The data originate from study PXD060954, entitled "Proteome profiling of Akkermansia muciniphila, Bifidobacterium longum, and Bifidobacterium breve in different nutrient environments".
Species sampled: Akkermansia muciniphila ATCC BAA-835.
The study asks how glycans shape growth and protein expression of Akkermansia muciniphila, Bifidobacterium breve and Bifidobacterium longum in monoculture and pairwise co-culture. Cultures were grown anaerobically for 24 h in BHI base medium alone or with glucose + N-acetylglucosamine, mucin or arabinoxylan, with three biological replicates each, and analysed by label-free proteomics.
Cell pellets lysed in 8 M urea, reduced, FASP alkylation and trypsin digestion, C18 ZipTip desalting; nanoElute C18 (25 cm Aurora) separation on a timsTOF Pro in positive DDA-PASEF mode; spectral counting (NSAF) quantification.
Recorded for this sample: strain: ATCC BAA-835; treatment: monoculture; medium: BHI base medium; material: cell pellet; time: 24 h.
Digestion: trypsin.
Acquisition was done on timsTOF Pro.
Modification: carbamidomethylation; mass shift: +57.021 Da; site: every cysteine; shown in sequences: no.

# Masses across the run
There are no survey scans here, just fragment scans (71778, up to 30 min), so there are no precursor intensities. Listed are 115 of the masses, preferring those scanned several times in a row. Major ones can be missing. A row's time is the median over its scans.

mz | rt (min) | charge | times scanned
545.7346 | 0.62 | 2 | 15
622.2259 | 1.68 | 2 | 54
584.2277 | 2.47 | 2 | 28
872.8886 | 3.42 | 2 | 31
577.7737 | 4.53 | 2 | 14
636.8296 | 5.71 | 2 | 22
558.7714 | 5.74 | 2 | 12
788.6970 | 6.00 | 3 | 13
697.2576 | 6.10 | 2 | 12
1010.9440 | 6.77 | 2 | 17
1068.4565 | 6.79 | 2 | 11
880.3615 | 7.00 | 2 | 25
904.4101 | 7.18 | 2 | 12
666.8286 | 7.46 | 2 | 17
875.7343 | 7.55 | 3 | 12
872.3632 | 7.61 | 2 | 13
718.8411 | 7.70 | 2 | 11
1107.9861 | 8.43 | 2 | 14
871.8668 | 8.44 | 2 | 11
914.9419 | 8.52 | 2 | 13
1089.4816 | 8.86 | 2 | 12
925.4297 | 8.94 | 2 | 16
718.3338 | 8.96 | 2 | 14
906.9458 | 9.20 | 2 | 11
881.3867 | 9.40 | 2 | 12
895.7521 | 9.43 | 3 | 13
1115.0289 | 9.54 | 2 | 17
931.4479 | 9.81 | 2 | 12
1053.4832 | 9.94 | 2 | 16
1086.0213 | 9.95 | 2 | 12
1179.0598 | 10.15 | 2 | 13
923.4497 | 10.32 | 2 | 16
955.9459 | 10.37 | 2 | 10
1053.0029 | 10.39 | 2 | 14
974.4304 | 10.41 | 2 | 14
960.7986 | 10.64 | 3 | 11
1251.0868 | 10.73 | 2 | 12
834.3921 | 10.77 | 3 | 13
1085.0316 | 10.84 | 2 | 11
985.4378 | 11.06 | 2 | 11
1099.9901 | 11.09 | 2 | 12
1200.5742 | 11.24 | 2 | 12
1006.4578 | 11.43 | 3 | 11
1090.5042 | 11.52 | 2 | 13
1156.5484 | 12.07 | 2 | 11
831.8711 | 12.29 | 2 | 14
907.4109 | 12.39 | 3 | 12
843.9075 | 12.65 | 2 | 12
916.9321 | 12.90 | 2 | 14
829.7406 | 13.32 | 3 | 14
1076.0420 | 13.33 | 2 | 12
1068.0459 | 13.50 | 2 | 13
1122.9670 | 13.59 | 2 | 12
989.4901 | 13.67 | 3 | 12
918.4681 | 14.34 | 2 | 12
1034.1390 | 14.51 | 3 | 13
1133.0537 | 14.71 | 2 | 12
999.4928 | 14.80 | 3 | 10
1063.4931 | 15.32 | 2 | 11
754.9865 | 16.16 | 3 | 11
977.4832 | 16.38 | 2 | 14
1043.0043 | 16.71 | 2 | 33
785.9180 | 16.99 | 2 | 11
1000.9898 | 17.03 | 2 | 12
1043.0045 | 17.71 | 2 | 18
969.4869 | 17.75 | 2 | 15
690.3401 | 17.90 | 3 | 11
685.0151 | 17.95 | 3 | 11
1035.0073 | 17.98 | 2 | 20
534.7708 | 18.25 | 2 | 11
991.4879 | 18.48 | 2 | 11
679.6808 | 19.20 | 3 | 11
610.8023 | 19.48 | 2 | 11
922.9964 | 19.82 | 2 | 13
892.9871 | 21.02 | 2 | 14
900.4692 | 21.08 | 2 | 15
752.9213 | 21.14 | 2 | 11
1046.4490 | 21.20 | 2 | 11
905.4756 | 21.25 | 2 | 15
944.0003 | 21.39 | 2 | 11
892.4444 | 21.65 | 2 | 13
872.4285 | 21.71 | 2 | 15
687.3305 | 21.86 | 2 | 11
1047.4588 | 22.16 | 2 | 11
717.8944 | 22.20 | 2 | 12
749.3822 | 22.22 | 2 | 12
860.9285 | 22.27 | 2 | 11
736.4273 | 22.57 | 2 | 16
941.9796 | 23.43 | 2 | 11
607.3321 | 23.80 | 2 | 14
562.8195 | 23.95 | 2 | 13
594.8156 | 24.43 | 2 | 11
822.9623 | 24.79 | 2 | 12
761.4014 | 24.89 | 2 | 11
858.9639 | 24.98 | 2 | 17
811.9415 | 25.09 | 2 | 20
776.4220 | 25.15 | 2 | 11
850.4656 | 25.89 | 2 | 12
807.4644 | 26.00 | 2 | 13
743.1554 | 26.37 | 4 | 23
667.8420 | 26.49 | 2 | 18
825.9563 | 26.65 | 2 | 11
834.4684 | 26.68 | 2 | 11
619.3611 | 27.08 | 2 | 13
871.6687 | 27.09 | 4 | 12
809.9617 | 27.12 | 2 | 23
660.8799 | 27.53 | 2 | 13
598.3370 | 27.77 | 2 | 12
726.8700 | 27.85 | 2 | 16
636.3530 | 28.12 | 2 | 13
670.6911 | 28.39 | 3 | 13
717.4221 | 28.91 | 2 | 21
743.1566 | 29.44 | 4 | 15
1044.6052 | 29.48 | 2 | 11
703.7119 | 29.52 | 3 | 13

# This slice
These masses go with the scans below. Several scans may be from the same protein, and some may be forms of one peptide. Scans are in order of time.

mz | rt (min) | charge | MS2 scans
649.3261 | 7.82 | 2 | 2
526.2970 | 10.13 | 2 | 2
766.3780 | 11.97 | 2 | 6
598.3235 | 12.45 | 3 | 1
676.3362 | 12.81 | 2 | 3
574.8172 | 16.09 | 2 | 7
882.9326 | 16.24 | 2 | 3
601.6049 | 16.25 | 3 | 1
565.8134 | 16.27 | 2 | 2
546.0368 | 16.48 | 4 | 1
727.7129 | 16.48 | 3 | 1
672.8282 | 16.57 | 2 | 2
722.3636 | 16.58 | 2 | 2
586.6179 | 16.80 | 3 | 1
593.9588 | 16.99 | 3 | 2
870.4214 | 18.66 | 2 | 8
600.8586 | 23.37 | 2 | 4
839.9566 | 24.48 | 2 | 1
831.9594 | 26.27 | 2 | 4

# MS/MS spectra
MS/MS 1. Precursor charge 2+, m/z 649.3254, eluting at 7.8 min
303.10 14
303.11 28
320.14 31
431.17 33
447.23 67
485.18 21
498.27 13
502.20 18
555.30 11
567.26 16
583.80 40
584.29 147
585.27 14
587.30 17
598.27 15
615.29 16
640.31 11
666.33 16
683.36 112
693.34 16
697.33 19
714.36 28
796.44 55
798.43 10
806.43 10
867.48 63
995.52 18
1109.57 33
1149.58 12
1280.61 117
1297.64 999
Likeliest peptide: MGNQALVHGSQR
Chance of being right: 99%
Ions assigned: [(303.11, "b3"), (431.17, "b4"), (447.23, "y4"), (485.18, "b5-NH3"), (498.27, "y9^2"), (502.20, "b5"), (555.30, "y10^2"), (567.26, "y5-NH3"), (583.80, "y11^2"), (584.29, "y5"), (587.30, "a6"), (598.27, "b6-NH3"), (615.29, "b6"), (640.31, "parent-H2O^2"), (666.33, "y6-NH3"), (683.36, "y6"), (697.33, "b7-NH3"), (714.36, "b7"), (796.44, "y7"), (867.48, "y8"), (995.52, "y9"), (1109.57, "y10"), (1149.58, "y11-NH3"), (1297.64, "parent")]

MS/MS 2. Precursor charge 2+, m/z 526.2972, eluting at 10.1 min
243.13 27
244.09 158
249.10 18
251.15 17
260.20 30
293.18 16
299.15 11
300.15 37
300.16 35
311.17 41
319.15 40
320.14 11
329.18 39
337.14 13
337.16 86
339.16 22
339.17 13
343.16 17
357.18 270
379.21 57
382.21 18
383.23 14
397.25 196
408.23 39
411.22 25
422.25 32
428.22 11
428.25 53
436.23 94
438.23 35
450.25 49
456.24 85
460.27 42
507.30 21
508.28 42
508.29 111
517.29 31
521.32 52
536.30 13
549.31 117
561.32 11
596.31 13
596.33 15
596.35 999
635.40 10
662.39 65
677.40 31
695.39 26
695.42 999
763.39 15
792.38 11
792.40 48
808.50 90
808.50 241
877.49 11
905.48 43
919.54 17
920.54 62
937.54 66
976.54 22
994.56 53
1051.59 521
Likeliest peptide: GGELVAQHLK
Chance of being right: 99%
Ions assigned: [(243.13, "internal EL"), (244.09, "b3"), (251.15, "internal HL"), (260.20, "y2"), (300.16, "internal GEL"), (329.18, "a4"), (337.16, "internal AQH"), (339.16, "b4-H2O"), (357.18, "b4"), (397.25, "y3"), (428.25, "a5"), (436.23, "internal VAQH"), (438.23, "b5-H2O"), (450.25, "internal AQHL"), (456.24, "b5"), (460.27, "y8-H2O^2"), (508.29, "y4-NH3"), (517.29, "parent-H2O^2"), (596.35, "y5"), (695.42, "y6"), (792.40, "b8"), (808.50, "y7"), (877.49, "a9"), (905.48, "b9"), (919.54, "y8-H2O"), (937.54, "y8"), (994.56, "y9"), (1051.59, "parent")]

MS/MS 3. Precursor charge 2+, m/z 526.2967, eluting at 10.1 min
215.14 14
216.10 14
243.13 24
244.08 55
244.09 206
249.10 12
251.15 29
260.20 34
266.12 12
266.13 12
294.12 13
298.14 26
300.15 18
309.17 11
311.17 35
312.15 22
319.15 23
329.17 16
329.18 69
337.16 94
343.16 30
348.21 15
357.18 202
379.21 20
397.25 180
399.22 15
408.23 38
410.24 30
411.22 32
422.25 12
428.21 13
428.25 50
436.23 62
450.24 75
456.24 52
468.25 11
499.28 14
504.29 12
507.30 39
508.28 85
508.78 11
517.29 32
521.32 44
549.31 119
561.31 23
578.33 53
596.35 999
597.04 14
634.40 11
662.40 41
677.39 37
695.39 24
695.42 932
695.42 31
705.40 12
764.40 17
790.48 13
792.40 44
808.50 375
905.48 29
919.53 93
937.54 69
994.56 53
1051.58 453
The same precursor as scan 2 and at about the same time. Shared peaks include scan 2's b9, y2, y3, y5, y6, y7, y8 and y9.
Likeliest peptide: GGELVAQHLK
Chance of being right: 99%
Ions assigned: [(215.14, "internal EL-CO"), (216.10, "a3"), (243.13, "internal EL"), (244.09, "b3"), (251.15, "internal HL"), (260.20, "y2"), (300.15, "internal GEL"), (329.18, "a4"), (337.16, "internal AQH"), (348.21, "y6^2"), (357.18, "b4"), (397.25, "y3"), (428.25, "a5"), (436.23, "internal VAQH"), (450.24, "internal AQHL"), (456.24, "b5"), (507.30, "y4-H2O"), (508.28, "y4-NH3"), (517.29, "parent-H2O^2"), (596.35, "y5"), (695.42, "y6"), (764.40, "a8"), (792.40, "b8"), (808.50, "y7"), (905.48, "b9"), (919.53, "y8-H2O"), (937.54, "y8"), (994.56, "y9"), (1051.58, "parent")]

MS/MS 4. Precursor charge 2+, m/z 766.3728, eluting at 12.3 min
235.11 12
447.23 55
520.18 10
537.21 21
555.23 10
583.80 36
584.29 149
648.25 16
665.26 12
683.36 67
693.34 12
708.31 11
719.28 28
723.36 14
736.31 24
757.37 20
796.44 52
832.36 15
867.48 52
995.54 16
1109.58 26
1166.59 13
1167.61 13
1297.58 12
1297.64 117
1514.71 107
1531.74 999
Against scan 1, this peptide measures about 234.09 Da heavier. Recurring here: scan 1's y4, y5, y6, y7, y8, y9, y10 and y11^2. Moved by the same mass: that scan's b3 to 537.21 (b5 here), b4 to 665.26 (b6 here), b5 to 736.31 (b7 here).
Likeliest peptide: SFMGNQALVHGSQR
Chance of being right: 99%
Ions assigned: [(235.11, "b2"), (447.23, "y4"), (520.18, "b5-NH3"), (537.21, "b5"), (583.80, "y11^2"), (584.29, "y5"), (665.26, "b6"), (683.36, "y6"), (708.31, "a7"), (719.28, "b7-NH3"), (736.31, "b7"), (757.37, "parent-H2O^2"), (796.44, "y7"), (832.36, "b8-NH3"), (867.48, "y8"), (995.54, "y9"), (1109.58, "y10"), (1166.59, "y11"), (1297.64, "y12"), (1531.74, "parent")]

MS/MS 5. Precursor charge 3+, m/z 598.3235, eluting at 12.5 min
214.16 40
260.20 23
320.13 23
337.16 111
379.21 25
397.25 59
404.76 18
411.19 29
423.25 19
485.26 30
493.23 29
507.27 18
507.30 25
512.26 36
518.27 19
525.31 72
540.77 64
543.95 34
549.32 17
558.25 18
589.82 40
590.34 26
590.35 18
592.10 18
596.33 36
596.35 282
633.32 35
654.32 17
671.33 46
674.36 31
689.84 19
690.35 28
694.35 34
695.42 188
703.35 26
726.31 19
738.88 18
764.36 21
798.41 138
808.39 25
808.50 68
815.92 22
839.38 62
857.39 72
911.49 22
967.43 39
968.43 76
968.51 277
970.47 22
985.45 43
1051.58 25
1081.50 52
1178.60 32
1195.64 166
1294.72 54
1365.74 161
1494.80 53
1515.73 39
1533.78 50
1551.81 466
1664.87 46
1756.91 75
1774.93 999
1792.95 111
Relative to scan 2, the neutral mass is about 741.37 Da heavier. The peaks in common include that scan's y2, y3, y5, y6 and y7. Shifted by that mass: scan 2's b3 to 985.45 (b10 here), b8 to 1533.78 (b15 here).
Likeliest peptide: QLGEADKGGELVAQHLK
Chance of being right: 99%
Ions assigned: [(214.16, "a2"), (260.20, "y2"), (337.16, "internal AQH"), (379.21, "internal QHL"), (397.25, "y3"), (404.76, "y7^2"), (411.19, "b4-NH3"), (493.23, "b10^2"), (525.31, "y4"), (540.77, "b11-H2O^2"), (590.35, "y11^2"), (596.35, "y5"), (689.84, "b14-H2O^2"), (690.35, "b14-NH3^2"), (695.42, "y6"), (738.88, "y14-H2O^2"), (808.50, "y7"), (839.38, "b9-NH3"), (967.43, "b10-H2O"), (968.43, "b10-NH3"), (985.45, "b10"), (1051.58, "y10"), (1081.50, "b11-NH3"), (1294.72, "y12"), (1365.74, "y13"), (1494.80, "y14"), (1515.73, "b15-H2O"), (1533.78, "b15"), (1551.81, "y15"), (1664.87, "y16"), (1792.95, "parent")]

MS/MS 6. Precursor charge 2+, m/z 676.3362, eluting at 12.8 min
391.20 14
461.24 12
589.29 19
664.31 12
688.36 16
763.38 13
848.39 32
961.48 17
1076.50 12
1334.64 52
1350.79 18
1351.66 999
Likeliest peptide: KFDLCVQQADK
Chance of being right: 90%
Ions assigned: [(391.20, "b3"), (461.24, "y4"), (589.29, "y5"), (664.31, "b5"), (688.36, "y6"), (763.38, "b6"), (848.39, "y7"), (961.48, "y8"), (1076.50, "y9"), (1351.66, "parent")]

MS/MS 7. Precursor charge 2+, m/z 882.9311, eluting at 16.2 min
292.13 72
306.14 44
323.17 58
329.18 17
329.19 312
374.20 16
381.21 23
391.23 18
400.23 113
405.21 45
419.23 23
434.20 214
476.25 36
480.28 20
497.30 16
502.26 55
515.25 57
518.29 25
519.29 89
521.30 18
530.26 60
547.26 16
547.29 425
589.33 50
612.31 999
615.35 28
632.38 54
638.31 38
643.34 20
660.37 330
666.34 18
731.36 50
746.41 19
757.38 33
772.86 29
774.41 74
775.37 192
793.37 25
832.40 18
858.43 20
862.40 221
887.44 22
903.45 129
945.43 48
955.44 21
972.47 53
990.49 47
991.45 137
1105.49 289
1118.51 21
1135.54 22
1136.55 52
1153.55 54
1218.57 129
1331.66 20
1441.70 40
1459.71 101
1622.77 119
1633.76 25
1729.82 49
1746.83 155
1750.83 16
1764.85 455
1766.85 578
Likeliest peptide: AAYQLINESYPDAPGR
Chance of being right: 99%
Ions assigned: [(292.13, "internal YQ"), (306.14, "b3"), (329.19, "y3"), (400.23, "y4"), (405.21, "internal YQL"), (434.20, "b4"), (476.25, "internal AYQL"), (515.25, "y5"), (518.29, "internal YQLI"), (519.29, "a5"), (530.26, "b5-NH3"), (547.29, "b5"), (612.31, "y6"), (632.38, "a6"), (643.34, "b6-NH3"), (660.37, "b6"), (666.34, "y12^2"), (757.38, "b7-NH3"), (774.41, "b7"), (775.37, "y7"), (862.40, "y8"), (903.45, "b8"), (972.47, "b9-H2O"), (990.49, "b9"), (991.45, "y9"), (1105.49, "y10"), (1135.54, "b10-H2O"), (1153.55, "b10"), (1218.57, "y11"), (1331.66, "y12"), (1441.70, "y13-H2O"), (1459.71, "y13"), (1622.77, "y14"), (1764.85, "parent")]

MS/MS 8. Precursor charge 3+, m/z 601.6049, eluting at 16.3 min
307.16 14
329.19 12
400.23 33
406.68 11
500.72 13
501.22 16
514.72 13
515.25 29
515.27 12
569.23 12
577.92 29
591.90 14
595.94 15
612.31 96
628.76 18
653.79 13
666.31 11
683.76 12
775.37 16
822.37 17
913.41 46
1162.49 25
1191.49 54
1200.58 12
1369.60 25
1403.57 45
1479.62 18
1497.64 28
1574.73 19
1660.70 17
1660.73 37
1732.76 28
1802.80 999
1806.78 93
Relative to scan 7, this peptide measures about 37.95 Da heavier. Shared peaks include that scan's y3, y4, y5, y6 and y7. Shifted by that mass: that scan's b10 to 1191.49, y12 to 1369.60, y13 to 1497.64, y14 to 1660.73.
Likeliest peptide: AAYQLINESYPDAPGR with a calcium ion in place of two protons (+37.947 Da) (unlocalised)
Chance of being right: 90%
Ions assigned: [(329.19, "y3"), (400.23, "y4"), (515.25, "y5"), (577.92, "y15^3"), (595.94, "parent-NH3^3"), (612.31, "y6"), (628.76, "y11^2"), (775.37, "y7"), (1191.49, "b10"), (1369.60, "y12"), (1403.57, "b12"), (1497.64, "y13"), (1660.73, "y14"), (1802.80, "parent")]

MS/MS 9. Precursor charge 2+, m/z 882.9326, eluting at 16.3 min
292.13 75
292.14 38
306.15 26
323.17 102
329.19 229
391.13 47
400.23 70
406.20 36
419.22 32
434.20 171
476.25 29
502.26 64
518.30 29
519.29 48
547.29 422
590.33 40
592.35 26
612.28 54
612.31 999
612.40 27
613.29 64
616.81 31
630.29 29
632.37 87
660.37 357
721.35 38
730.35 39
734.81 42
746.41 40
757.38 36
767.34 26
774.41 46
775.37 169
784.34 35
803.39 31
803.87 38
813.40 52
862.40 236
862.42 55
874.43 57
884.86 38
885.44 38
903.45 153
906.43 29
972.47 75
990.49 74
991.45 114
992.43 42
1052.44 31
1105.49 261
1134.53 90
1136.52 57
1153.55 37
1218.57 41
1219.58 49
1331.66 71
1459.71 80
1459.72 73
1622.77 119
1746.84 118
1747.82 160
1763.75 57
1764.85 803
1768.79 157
Same precursor as scan 7 and at about the same time. The peaks in common include that scan's y7, y8, y9, y10, y11, y12, y13 and y14.
Likeliest peptide: AAYQLINESYPDAPGR
Chance of being right: 99%
Ions assigned: [(292.13, "internal YQ"), (329.19, "y3"), (400.23, "y4"), (406.20, "a4"), (434.20, "b4"), (476.25, "internal AYQL"), (518.30, "internal YQLI"), (519.29, "a5"), (547.29, "b5"), (612.31, "y6"), (632.37, "a6"), (660.37, "b6"), (721.35, "y13-H2O^2"), (730.35, "y13^2"), (746.41, "a7"), (757.38, "b7-NH3"), (774.41, "b7"), (775.37, "y7"), (803.39, "y14-NH3^2"), (862.40, "y8"), (885.44, "b8-H2O"), (903.45, "b8"), (972.47, "b9-H2O"), (990.49, "b9"), (991.45, "y9"), (1105.49, "y10"), (1136.52, "b10-NH3"), (1153.55, "b10"), (1218.57, "y11"), (1219.58, "y11 iso1"), (1331.66, "y12"), (1459.71, "y13"), (1622.77, "y14"), (1764.85, "parent")]

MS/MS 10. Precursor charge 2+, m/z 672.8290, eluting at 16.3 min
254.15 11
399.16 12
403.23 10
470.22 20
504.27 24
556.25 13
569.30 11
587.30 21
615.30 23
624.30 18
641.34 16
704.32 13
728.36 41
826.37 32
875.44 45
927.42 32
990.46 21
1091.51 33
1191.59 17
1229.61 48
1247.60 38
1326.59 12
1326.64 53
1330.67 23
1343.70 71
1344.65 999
Likeliest peptide: PGVTDFSHTLDR
Chance of being right: 99%
Ions assigned: [(254.15, "b3"), (403.23, "y3"), (470.22, "b5"), (504.27, "y4"), (615.30, "y11-H2O^2"), (624.30, "y11^2"), (641.34, "y5"), (704.32, "b7"), (728.36, "y6"), (875.44, "y7"), (990.46, "y8"), (1091.51, "y9"), (1247.60, "y11"), (1344.65, "parent")]

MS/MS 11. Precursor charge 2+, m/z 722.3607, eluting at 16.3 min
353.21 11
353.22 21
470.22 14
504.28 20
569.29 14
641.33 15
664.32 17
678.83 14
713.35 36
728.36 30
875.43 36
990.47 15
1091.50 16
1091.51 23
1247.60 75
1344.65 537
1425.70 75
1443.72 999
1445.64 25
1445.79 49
Against scan 10, this peptide measures about 99.06 Da heavier. The peaks in common include scan 10's y4, y5, y6, y7, y8, y9 and y11. Shifted by that mass: scan 10's b3 to 353.22 (b4 here), b5 to 569.29 (b6 here).
Likeliest peptide: VPGVTDFSHTLDR
Chance of being right: 99%
Ions assigned: [(353.22, "b4"), (470.22, "internal PGVTD"), (504.28, "y4"), (569.29, "b6"), (641.33, "y5"), (664.32, "y12-NH3^2"), (713.35, "parent-H2O^2"), (728.36, "y6"), (875.43, "y7"), (990.47, "y8"), (1091.51, "y9"), (1247.60, "y11"), (1344.65, "y12"), (1443.72, "parent")]

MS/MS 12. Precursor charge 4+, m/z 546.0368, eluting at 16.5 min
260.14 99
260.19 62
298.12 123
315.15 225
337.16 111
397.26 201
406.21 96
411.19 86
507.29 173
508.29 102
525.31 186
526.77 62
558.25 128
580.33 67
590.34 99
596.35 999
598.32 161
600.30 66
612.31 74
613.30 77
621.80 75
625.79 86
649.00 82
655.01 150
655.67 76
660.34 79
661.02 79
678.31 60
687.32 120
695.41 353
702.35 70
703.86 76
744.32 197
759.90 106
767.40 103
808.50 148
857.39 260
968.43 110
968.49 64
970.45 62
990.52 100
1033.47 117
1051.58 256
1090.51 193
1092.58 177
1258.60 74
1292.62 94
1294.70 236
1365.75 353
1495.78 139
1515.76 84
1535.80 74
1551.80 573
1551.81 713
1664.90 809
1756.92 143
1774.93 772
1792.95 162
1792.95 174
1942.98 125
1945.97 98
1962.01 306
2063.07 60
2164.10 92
Compared with scan 5, the neutral mass is about 388.17 Da heavier. Shared peaks include scan 5's y6, y7, y10, y11^2, y12, y13, y15 and y16. Moved by the same mass, divided by the ion's charge: scan 5's b10^2 to 687.32 (b13^2 here).
Likeliest peptide: TTWQLGEADKGGELVAQHLK
Chance of being right: 99%
Ions assigned: [(260.19, "y2"), (315.15, "internal WQ"), (337.16, "internal AQH"), (397.26, "y3"), (508.29, "y4-NH3"), (525.31, "y4"), (590.34, "y11^2"), (596.35, "y5"), (598.32, "y17^3"), (612.31, "b5-H2O"), (613.30, "b5-NH3"), (660.34, "y18^3"), (678.31, "b13-H2O^2"), (687.32, "b13^2"), (695.41, "y6"), (767.40, "y15-H2O^2"), (808.50, "y7"), (1051.58, "y10"), (1294.70, "y12"), (1365.75, "y13"), (1551.81, "y15"), (1664.90, "y16"), (1774.93, "y17-H2O"), (1792.95, "y17"), (1962.01, "y18-NH3"), (2063.07, "y19-NH3")]

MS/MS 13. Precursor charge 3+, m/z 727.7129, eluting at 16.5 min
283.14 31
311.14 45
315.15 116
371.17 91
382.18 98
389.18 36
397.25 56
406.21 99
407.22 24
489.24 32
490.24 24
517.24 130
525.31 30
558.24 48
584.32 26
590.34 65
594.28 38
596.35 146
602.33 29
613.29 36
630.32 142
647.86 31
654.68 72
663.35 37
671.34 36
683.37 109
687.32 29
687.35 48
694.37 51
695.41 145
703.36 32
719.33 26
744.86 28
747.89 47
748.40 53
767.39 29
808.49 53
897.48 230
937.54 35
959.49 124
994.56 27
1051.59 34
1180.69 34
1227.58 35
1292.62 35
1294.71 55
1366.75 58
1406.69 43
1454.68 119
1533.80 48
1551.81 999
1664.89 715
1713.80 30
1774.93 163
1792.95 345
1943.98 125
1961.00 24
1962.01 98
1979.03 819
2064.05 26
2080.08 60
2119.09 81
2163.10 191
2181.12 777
Same neutral mass as scan 12, in a different charge state and at about the same time. Recurring here: scan 12's y6, y7, y10, y11^2, y12, y15, y16 and y17.
Likeliest peptide: TTWQLGEADKGGELVAQHLK
Chance of being right: 99%
Ions assigned: [(315.15, "internal WQ"), (371.17, "b3-H2O"), (389.18, "b3"), (397.25, "y3"), (489.24, "a4"), (517.24, "b4"), (525.31, "y4"), (590.34, "y11^2"), (594.28, "b11^2"), (596.35, "y5"), (602.33, "a5"), (613.29, "b5-NH3"), (630.32, "b5"), (647.86, "y12^2"), (683.37, "y13^2"), (687.32, "b13^2"), (687.35, "b6"), (695.41, "y6"), (747.89, "y14^2"), (748.40, "y14^2 iso1"), (767.39, "y15-H2O^2"), (808.49, "y7"), (937.54, "y8"), (994.56, "y9"), (1051.59, "y10"), (1294.71, "y12"), (1533.80, "y15-H2O"), (1551.81, "y15"), (1664.89, "y16"), (1774.93, "y17-H2O"), (1792.95, "y17"), (1961.00, "y18-H2O"), (1962.01, "y18-NH3"), (1979.03, "y18"), (2080.08, "y19"), (2181.12, "parent")]

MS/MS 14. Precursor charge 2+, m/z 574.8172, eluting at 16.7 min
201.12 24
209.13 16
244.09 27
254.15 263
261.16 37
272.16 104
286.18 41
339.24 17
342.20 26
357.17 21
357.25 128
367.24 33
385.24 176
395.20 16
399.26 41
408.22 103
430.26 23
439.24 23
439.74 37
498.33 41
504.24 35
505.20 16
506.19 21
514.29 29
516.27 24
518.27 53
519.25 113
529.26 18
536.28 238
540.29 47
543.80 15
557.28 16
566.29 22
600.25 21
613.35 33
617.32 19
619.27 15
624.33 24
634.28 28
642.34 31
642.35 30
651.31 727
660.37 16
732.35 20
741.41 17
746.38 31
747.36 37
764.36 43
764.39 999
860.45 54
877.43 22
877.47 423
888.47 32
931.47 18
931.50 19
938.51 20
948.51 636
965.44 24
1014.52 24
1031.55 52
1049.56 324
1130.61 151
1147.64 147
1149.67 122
Likeliest peptide: VTALIDQFNK
Chance of being right: 99%
Ions assigned: [(201.12, "b2"), (244.09, "internal DQ"), (254.15, "b3-H2O"), (261.16, "y2"), (272.16, "b3"), (286.18, "internal TAL"), (357.17, "internal IDQ"), (357.25, "a4"), (385.24, "b4"), (399.26, "internal TALI"), (408.22, "y3"), (439.24, "y7^2"), (498.33, "b5"), (504.24, "internal IDQF"), (516.27, "y9-H2O^2"), (518.27, "y4-H2O"), (519.25, "y4-NH3"), (536.28, "y4"), (613.35, "b6"), (634.28, "y5-NH3"), (651.31, "y5"), (741.41, "b7"), (746.38, "y6-H2O"), (747.36, "y6-NH3"), (764.39, "y6"), (860.45, "y7-NH3"), (877.47, "y7"), (948.51, "y8"), (1031.55, "y9-H2O"), (1049.56, "y9")]

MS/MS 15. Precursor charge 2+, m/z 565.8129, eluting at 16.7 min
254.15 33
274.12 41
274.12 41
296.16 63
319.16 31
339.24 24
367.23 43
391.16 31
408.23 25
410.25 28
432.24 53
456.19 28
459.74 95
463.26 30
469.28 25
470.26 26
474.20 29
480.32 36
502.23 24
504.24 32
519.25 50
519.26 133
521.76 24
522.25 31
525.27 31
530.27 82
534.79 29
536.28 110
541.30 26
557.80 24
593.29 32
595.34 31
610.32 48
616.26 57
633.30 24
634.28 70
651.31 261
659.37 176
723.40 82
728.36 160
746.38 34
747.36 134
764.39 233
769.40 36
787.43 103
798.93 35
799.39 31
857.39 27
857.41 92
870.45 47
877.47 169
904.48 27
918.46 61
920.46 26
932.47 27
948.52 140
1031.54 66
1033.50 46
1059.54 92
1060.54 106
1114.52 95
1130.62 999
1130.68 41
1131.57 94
Compared with scan 14, this peptide measures about 18.01 Da lighter. The peaks in common include scan 14's y4, y5, y6, y7 and y8. Shifted by that mass: scan 14's b3 to 254.15, b4 to 367.23, b5 to 480.32, b6 to 595.34, b7 to 723.40.
Likeliest peptide: VT[Dehydrated]ALIDQFNK
Chance of being right: 90%
Ions assigned: [(254.15, "b3"), (339.24, "a4"), (367.23, "b4"), (391.16, "internal DQF"), (470.26, "internal LIDQ"), (480.32, "b5"), (504.24, "internal IDQF"), (519.26, "y4-NH3"), (536.28, "y4"), (595.34, "b6"), (633.30, "y5-H2O"), (634.28, "y5-NH3"), (651.31, "y5"), (723.40, "b7"), (746.38, "y6-H2O"), (747.36, "y6-NH3"), (764.39, "y6"), (877.47, "y7"), (948.52, "y8"), (1031.54, "y9"), (1130.62, "parent")]

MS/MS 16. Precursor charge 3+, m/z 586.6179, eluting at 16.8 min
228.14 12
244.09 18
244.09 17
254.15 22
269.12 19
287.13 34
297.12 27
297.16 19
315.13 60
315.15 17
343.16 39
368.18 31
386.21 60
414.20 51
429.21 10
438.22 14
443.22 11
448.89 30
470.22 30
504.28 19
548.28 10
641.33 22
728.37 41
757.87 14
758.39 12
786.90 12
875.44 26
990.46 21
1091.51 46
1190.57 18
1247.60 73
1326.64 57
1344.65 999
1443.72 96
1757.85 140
Against scan 11, the neutral mass is about 314.13 Da heavier. Shared peaks include scan 11's y4, y5, y6, y7, y8, y9, y11 and y12.
Likeliest peptide: AN[Deamidated]GAVPGVTDFSHTLDR
Chance of being right: 90%
Ions assigned: [(228.14, "internal GAV"), (244.09, "b3"), (254.15, "internal VPG"), (287.13, "a4"), (297.12, "b4-H2O"), (315.13, "b4"), (343.16, "internal N[Deamidated]GAV"), (386.21, "y3-NH3"), (414.20, "b5"), (429.21, "y7-H2O^2"), (438.22, "y7^2"), (470.22, "internal PGVTD"), (504.28, "y4"), (641.33, "y5"), (728.37, "y6"), (757.87, "y14^2"), (875.44, "y7"), (990.46, "y8"), (1091.51, "y9"), (1190.57, "y10"), (1247.60, "y11"), (1326.64, "y12-H2O"), (1344.65, "y12"), (1443.72, "y13")]

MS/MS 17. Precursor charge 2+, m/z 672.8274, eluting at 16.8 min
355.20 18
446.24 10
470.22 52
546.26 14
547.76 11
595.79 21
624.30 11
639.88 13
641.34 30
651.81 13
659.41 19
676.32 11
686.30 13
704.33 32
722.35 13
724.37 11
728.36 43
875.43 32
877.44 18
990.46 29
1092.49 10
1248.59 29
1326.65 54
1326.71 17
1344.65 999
The same precursor as scan 10. Shared peaks include scan 10's b5, b7, y5, y6, y7, y8 and y11^2.
Likeliest peptide: PGVTDFSHTLDR
Chance of being right: 99%
Ions assigned: [(355.20, "b4"), (470.22, "b5"), (546.26, "y9^2"), (595.79, "y10^2"), (624.30, "y11^2"), (641.34, "y5"), (676.32, "a7"), (686.30, "b7-H2O"), (704.33, "b7"), (728.36, "y6"), (875.43, "y7"), (990.46, "y8"), (1344.65, "parent")]

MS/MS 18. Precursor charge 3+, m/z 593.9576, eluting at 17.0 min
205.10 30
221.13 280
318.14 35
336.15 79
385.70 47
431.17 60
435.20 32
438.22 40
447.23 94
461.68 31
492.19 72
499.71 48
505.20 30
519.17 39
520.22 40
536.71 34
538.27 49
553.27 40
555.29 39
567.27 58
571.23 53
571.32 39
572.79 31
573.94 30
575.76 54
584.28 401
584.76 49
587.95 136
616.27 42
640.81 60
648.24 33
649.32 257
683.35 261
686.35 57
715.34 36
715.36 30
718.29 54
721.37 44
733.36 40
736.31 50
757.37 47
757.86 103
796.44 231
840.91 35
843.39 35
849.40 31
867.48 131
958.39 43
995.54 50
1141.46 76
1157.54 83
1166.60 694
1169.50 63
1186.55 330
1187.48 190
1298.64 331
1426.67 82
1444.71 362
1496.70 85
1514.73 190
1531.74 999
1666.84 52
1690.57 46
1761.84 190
Compared with scan 4, this peptide measures about 248.12 Da heavier. Recurring here: that scan's y4, y5, y6, y7, y8, y9 and y11.
Likeliest peptide: TFSFMGNQALVHGSQR
Chance of being right: 99%
Ions assigned: [(221.13, "a2"), (318.14, "b3-H2O"), (336.15, "b3"), (431.17, "internal MGNQ"), (447.23, "y4"), (555.29, "y10^2"), (567.27, "y5-NH3"), (584.28, "y5"), (587.95, "parent-H2O^3"), (640.81, "y12-NH3^2"), (649.32, "y12^2"), (683.35, "y6"), (757.37, "y14-H2O^2"), (757.86, "y14-NH3^2"), (796.44, "y7"), (867.48, "y8"), (995.54, "y9"), (1166.60, "y11"), (1444.71, "y13"), (1531.74, "y14")]

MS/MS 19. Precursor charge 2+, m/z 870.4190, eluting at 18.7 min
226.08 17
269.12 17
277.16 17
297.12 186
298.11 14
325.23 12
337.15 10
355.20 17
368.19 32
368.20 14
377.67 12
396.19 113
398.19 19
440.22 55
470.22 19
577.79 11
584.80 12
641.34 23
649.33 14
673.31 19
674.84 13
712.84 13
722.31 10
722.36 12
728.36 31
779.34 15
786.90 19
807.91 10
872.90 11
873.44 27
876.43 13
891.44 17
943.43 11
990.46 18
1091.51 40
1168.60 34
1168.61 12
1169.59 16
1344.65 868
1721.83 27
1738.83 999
Likeliest peptide: AN[Ammonia-loss]GAVPGVTDFSHTLDR
Chance of being right: 40%
Runners-up: other, 60%
Ions assigned: [(226.08, "b3"), (269.12, "a4"), (297.12, "b4"), (355.20, "internal PGVT"), (396.19, "b5"), (470.22, "internal PGVTD"), (641.34, "y5"), (649.33, "b8"), (722.36, "y13^2"), (728.36, "y6"), (990.46, "y8"), (1091.51, "y9"), (1344.65, "y12")]

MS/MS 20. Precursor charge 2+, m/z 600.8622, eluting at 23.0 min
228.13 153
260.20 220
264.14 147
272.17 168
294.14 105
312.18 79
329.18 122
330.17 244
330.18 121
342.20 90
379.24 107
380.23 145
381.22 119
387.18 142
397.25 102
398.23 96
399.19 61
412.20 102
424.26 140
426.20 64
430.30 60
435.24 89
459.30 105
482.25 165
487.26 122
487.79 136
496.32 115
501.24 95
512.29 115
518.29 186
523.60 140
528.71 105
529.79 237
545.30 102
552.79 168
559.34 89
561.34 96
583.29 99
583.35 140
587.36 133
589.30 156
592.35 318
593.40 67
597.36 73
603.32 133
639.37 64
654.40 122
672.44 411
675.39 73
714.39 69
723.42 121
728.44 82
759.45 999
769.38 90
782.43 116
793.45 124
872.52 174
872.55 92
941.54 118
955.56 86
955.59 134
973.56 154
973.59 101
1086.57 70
Likeliest peptide: LNTLSLEGLLK
Chance of being right: 99%
Ions assigned: [(228.13, "b2"), (260.20, "y2"), (329.18, "b3"), (330.17, "internal SLE"), (380.23, "y7^2"), (424.26, "b4-H2O"), (430.30, "y4"), (559.34, "y5"), (592.35, "parent-NH3^2"), (672.44, "y6"), (759.45, "y7"), (872.55, "y8"), (941.54, "b9"), (955.59, "y9-H2O"), (973.59, "y9")]

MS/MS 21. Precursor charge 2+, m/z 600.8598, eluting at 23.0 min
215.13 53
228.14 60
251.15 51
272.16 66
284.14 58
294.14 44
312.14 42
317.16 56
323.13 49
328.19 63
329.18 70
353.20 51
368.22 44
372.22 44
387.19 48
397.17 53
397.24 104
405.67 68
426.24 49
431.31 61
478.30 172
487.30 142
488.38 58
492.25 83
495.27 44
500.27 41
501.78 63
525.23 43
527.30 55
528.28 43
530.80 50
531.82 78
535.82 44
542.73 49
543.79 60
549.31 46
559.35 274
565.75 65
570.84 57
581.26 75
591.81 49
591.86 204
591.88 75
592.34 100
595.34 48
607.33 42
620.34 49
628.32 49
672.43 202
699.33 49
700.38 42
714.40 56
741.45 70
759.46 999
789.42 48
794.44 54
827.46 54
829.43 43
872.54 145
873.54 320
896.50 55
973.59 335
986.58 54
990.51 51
Same precursor as scan 20 and at about the same time. The peaks in common include scan 20's b2, b3, y5, y6, y7, y8 and y9.
Likeliest peptide: LNTLSLEGLLK
Chance of being right: 99%
Ions assigned: [(228.14, "b2"), (329.18, "b3"), (478.30, "y9-H2O^2"), (487.30, "y9^2"), (559.35, "y5"), (591.86, "parent-H2O^2"), (592.34, "parent-NH3^2"), (672.43, "y6"), (741.45, "y7-H2O"), (759.46, "y7"), (872.54, "y8"), (973.59, "y9")]

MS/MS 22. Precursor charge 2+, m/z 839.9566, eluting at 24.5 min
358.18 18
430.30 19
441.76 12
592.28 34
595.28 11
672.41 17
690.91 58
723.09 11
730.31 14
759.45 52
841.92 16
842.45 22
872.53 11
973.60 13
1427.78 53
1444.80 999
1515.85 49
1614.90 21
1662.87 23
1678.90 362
Against scan 20, this peptide measures about 478.19 Da heavier. Shared peaks include scan 20's y4, y7 and y9.
Likeliest peptide: YAPM[Oxidation]LNTLSLEGLLK
Chance of being right: 99%
Ions assigned: [(358.18, "internal PM[Oxidation]L"), (430.30, "y4"), (592.28, "b5"), (759.45, "y7"), (973.60, "y9"), (1427.78, "y13-NH3"), (1444.80, "y13"), (1515.85, "y14"), (1678.90, "parent")]

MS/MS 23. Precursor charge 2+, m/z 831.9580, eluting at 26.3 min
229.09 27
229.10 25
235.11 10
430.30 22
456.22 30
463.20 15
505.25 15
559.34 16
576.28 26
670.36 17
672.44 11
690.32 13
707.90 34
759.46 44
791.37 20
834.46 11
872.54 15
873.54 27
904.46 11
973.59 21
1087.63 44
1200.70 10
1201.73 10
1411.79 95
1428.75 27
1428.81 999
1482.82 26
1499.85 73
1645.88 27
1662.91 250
Relative to scan 22, this peptide measures about 16.00 Da lighter. Shared peaks include that scan's y4, y7 and y9. Shifted by that mass: that scan's b5 to 576.28, y13 to 1428.81, y14 to 1499.85.
Likeliest peptide: YAPMLNTLSLEGLLK
Chance of being right: 99%
Ions assigned: [(229.10, "internal PM"), (235.11, "b2"), (430.30, "y4"), (456.22, "internal PMLN"), (463.20, "b4"), (559.34, "y5"), (576.28, "b5"), (670.36, "internal PMLNTL"), (672.44, "y6"), (690.32, "b6"), (759.46, "y7"), (791.37, "b7"), (872.54, "y8"), (904.46, "b8"), (973.59, "y9"), (1087.63, "y10"), (1200.70, "y11"), (1411.79, "y13-NH3"), (1428.81, "y13"), (1482.82, "y14-NH3"), (1499.85, "y14"), (1662.91, "parent")]

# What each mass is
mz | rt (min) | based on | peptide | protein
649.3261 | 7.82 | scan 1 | MGNQALVHGSQR | Tetratricopeptide TPR_2 repeat protein (B2UP12)
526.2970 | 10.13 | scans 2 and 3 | GGELVAQHLK | Tetratricopeptide TPR_2 repeat protein (B2UP12)
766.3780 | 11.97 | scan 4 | SFMGNQALVHGSQR | Tetratricopeptide TPR_2 repeat protein (B2UP12)
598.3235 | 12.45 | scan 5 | QLGEADKGGELVAQHLK | Tetratricopeptide TPR_2 repeat protein (B2UP12)
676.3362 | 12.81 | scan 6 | KFDLCVQQADK | Tetratricopeptide TPR_2 repeat protein (B2UP12)
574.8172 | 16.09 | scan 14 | VTALIDQFNK | Tetratricopeptide TPR_2 repeat protein (B2UP12)
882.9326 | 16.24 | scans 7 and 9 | AAYQLINESYPDAPGR | Tetratricopeptide TPR_2 repeat protein (B2UP12)
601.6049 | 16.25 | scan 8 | AAYQLINESYPDAPGR with a calcium ion in place of two protons (+37.947 Da) (unlocalised) | Tetratricopeptide TPR_2 repeat protein (B2UP12)
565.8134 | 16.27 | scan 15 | VT[Dehydrated]ALIDQFNK | Tetratricopeptide TPR_2 repeat protein (B2UP12)
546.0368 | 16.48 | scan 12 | TTWQLGEADKGGELVAQHLK | Tetratricopeptide TPR_2 repeat protein (B2UP12)
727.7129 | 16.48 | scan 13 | TTWQLGEADKGGELVAQHLK | Tetratricopeptide TPR_2 repeat protein (B2UP12)
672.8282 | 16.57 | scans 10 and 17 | PGVTDFSHTLDR | Tetratricopeptide TPR_2 repeat protein (B2UP12)
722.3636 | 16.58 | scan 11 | VPGVTDFSHTLDR | Tetratricopeptide TPR_2 repeat protein (B2UP12)
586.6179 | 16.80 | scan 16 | AN[Deamidated]GAVPGVTDFSHTLDR | Tetratricopeptide TPR_2 repeat protein (B2UP12)
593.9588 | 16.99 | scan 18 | TFSFMGNQALVHGSQR | Tetratricopeptide TPR_2 repeat protein (B2UP12)
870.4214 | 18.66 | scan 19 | AN[Ammonia-loss]GAVPGVTDFSHTLDR (only a guess) | Tetratricopeptide TPR_2 repeat protein (B2UP12), if the peptide is right
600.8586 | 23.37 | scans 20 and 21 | LNTLSLEGLLK | Tetratricopeptide TPR_2 repeat protein (B2UP12)
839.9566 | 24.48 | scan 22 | YAPM[Oxidation]LNTLSLEGLLK | Tetratricopeptide TPR_2 repeat protein (B2UP12)
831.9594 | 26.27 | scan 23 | YAPMLNTLSLEGLLK | Tetratricopeptide TPR_2 repeat protein (B2UP12)

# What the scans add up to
- Scans 1, 2, 3, 4, 5, 6, 7, 8, 9, 10, 11, 12, 13, 14, 15, 16, 17, 18, 20, 21, 22 and 23: 14 peptides of Tetratricopeptide TPR_2 repeat protein (Amuc_0544, B2UP12). These scans cover residues 302-318, 321-330, 342-357, 361-376, 386-405, 412-426 and 429-439 of its 1077 residues. Scan 19 may belong here too.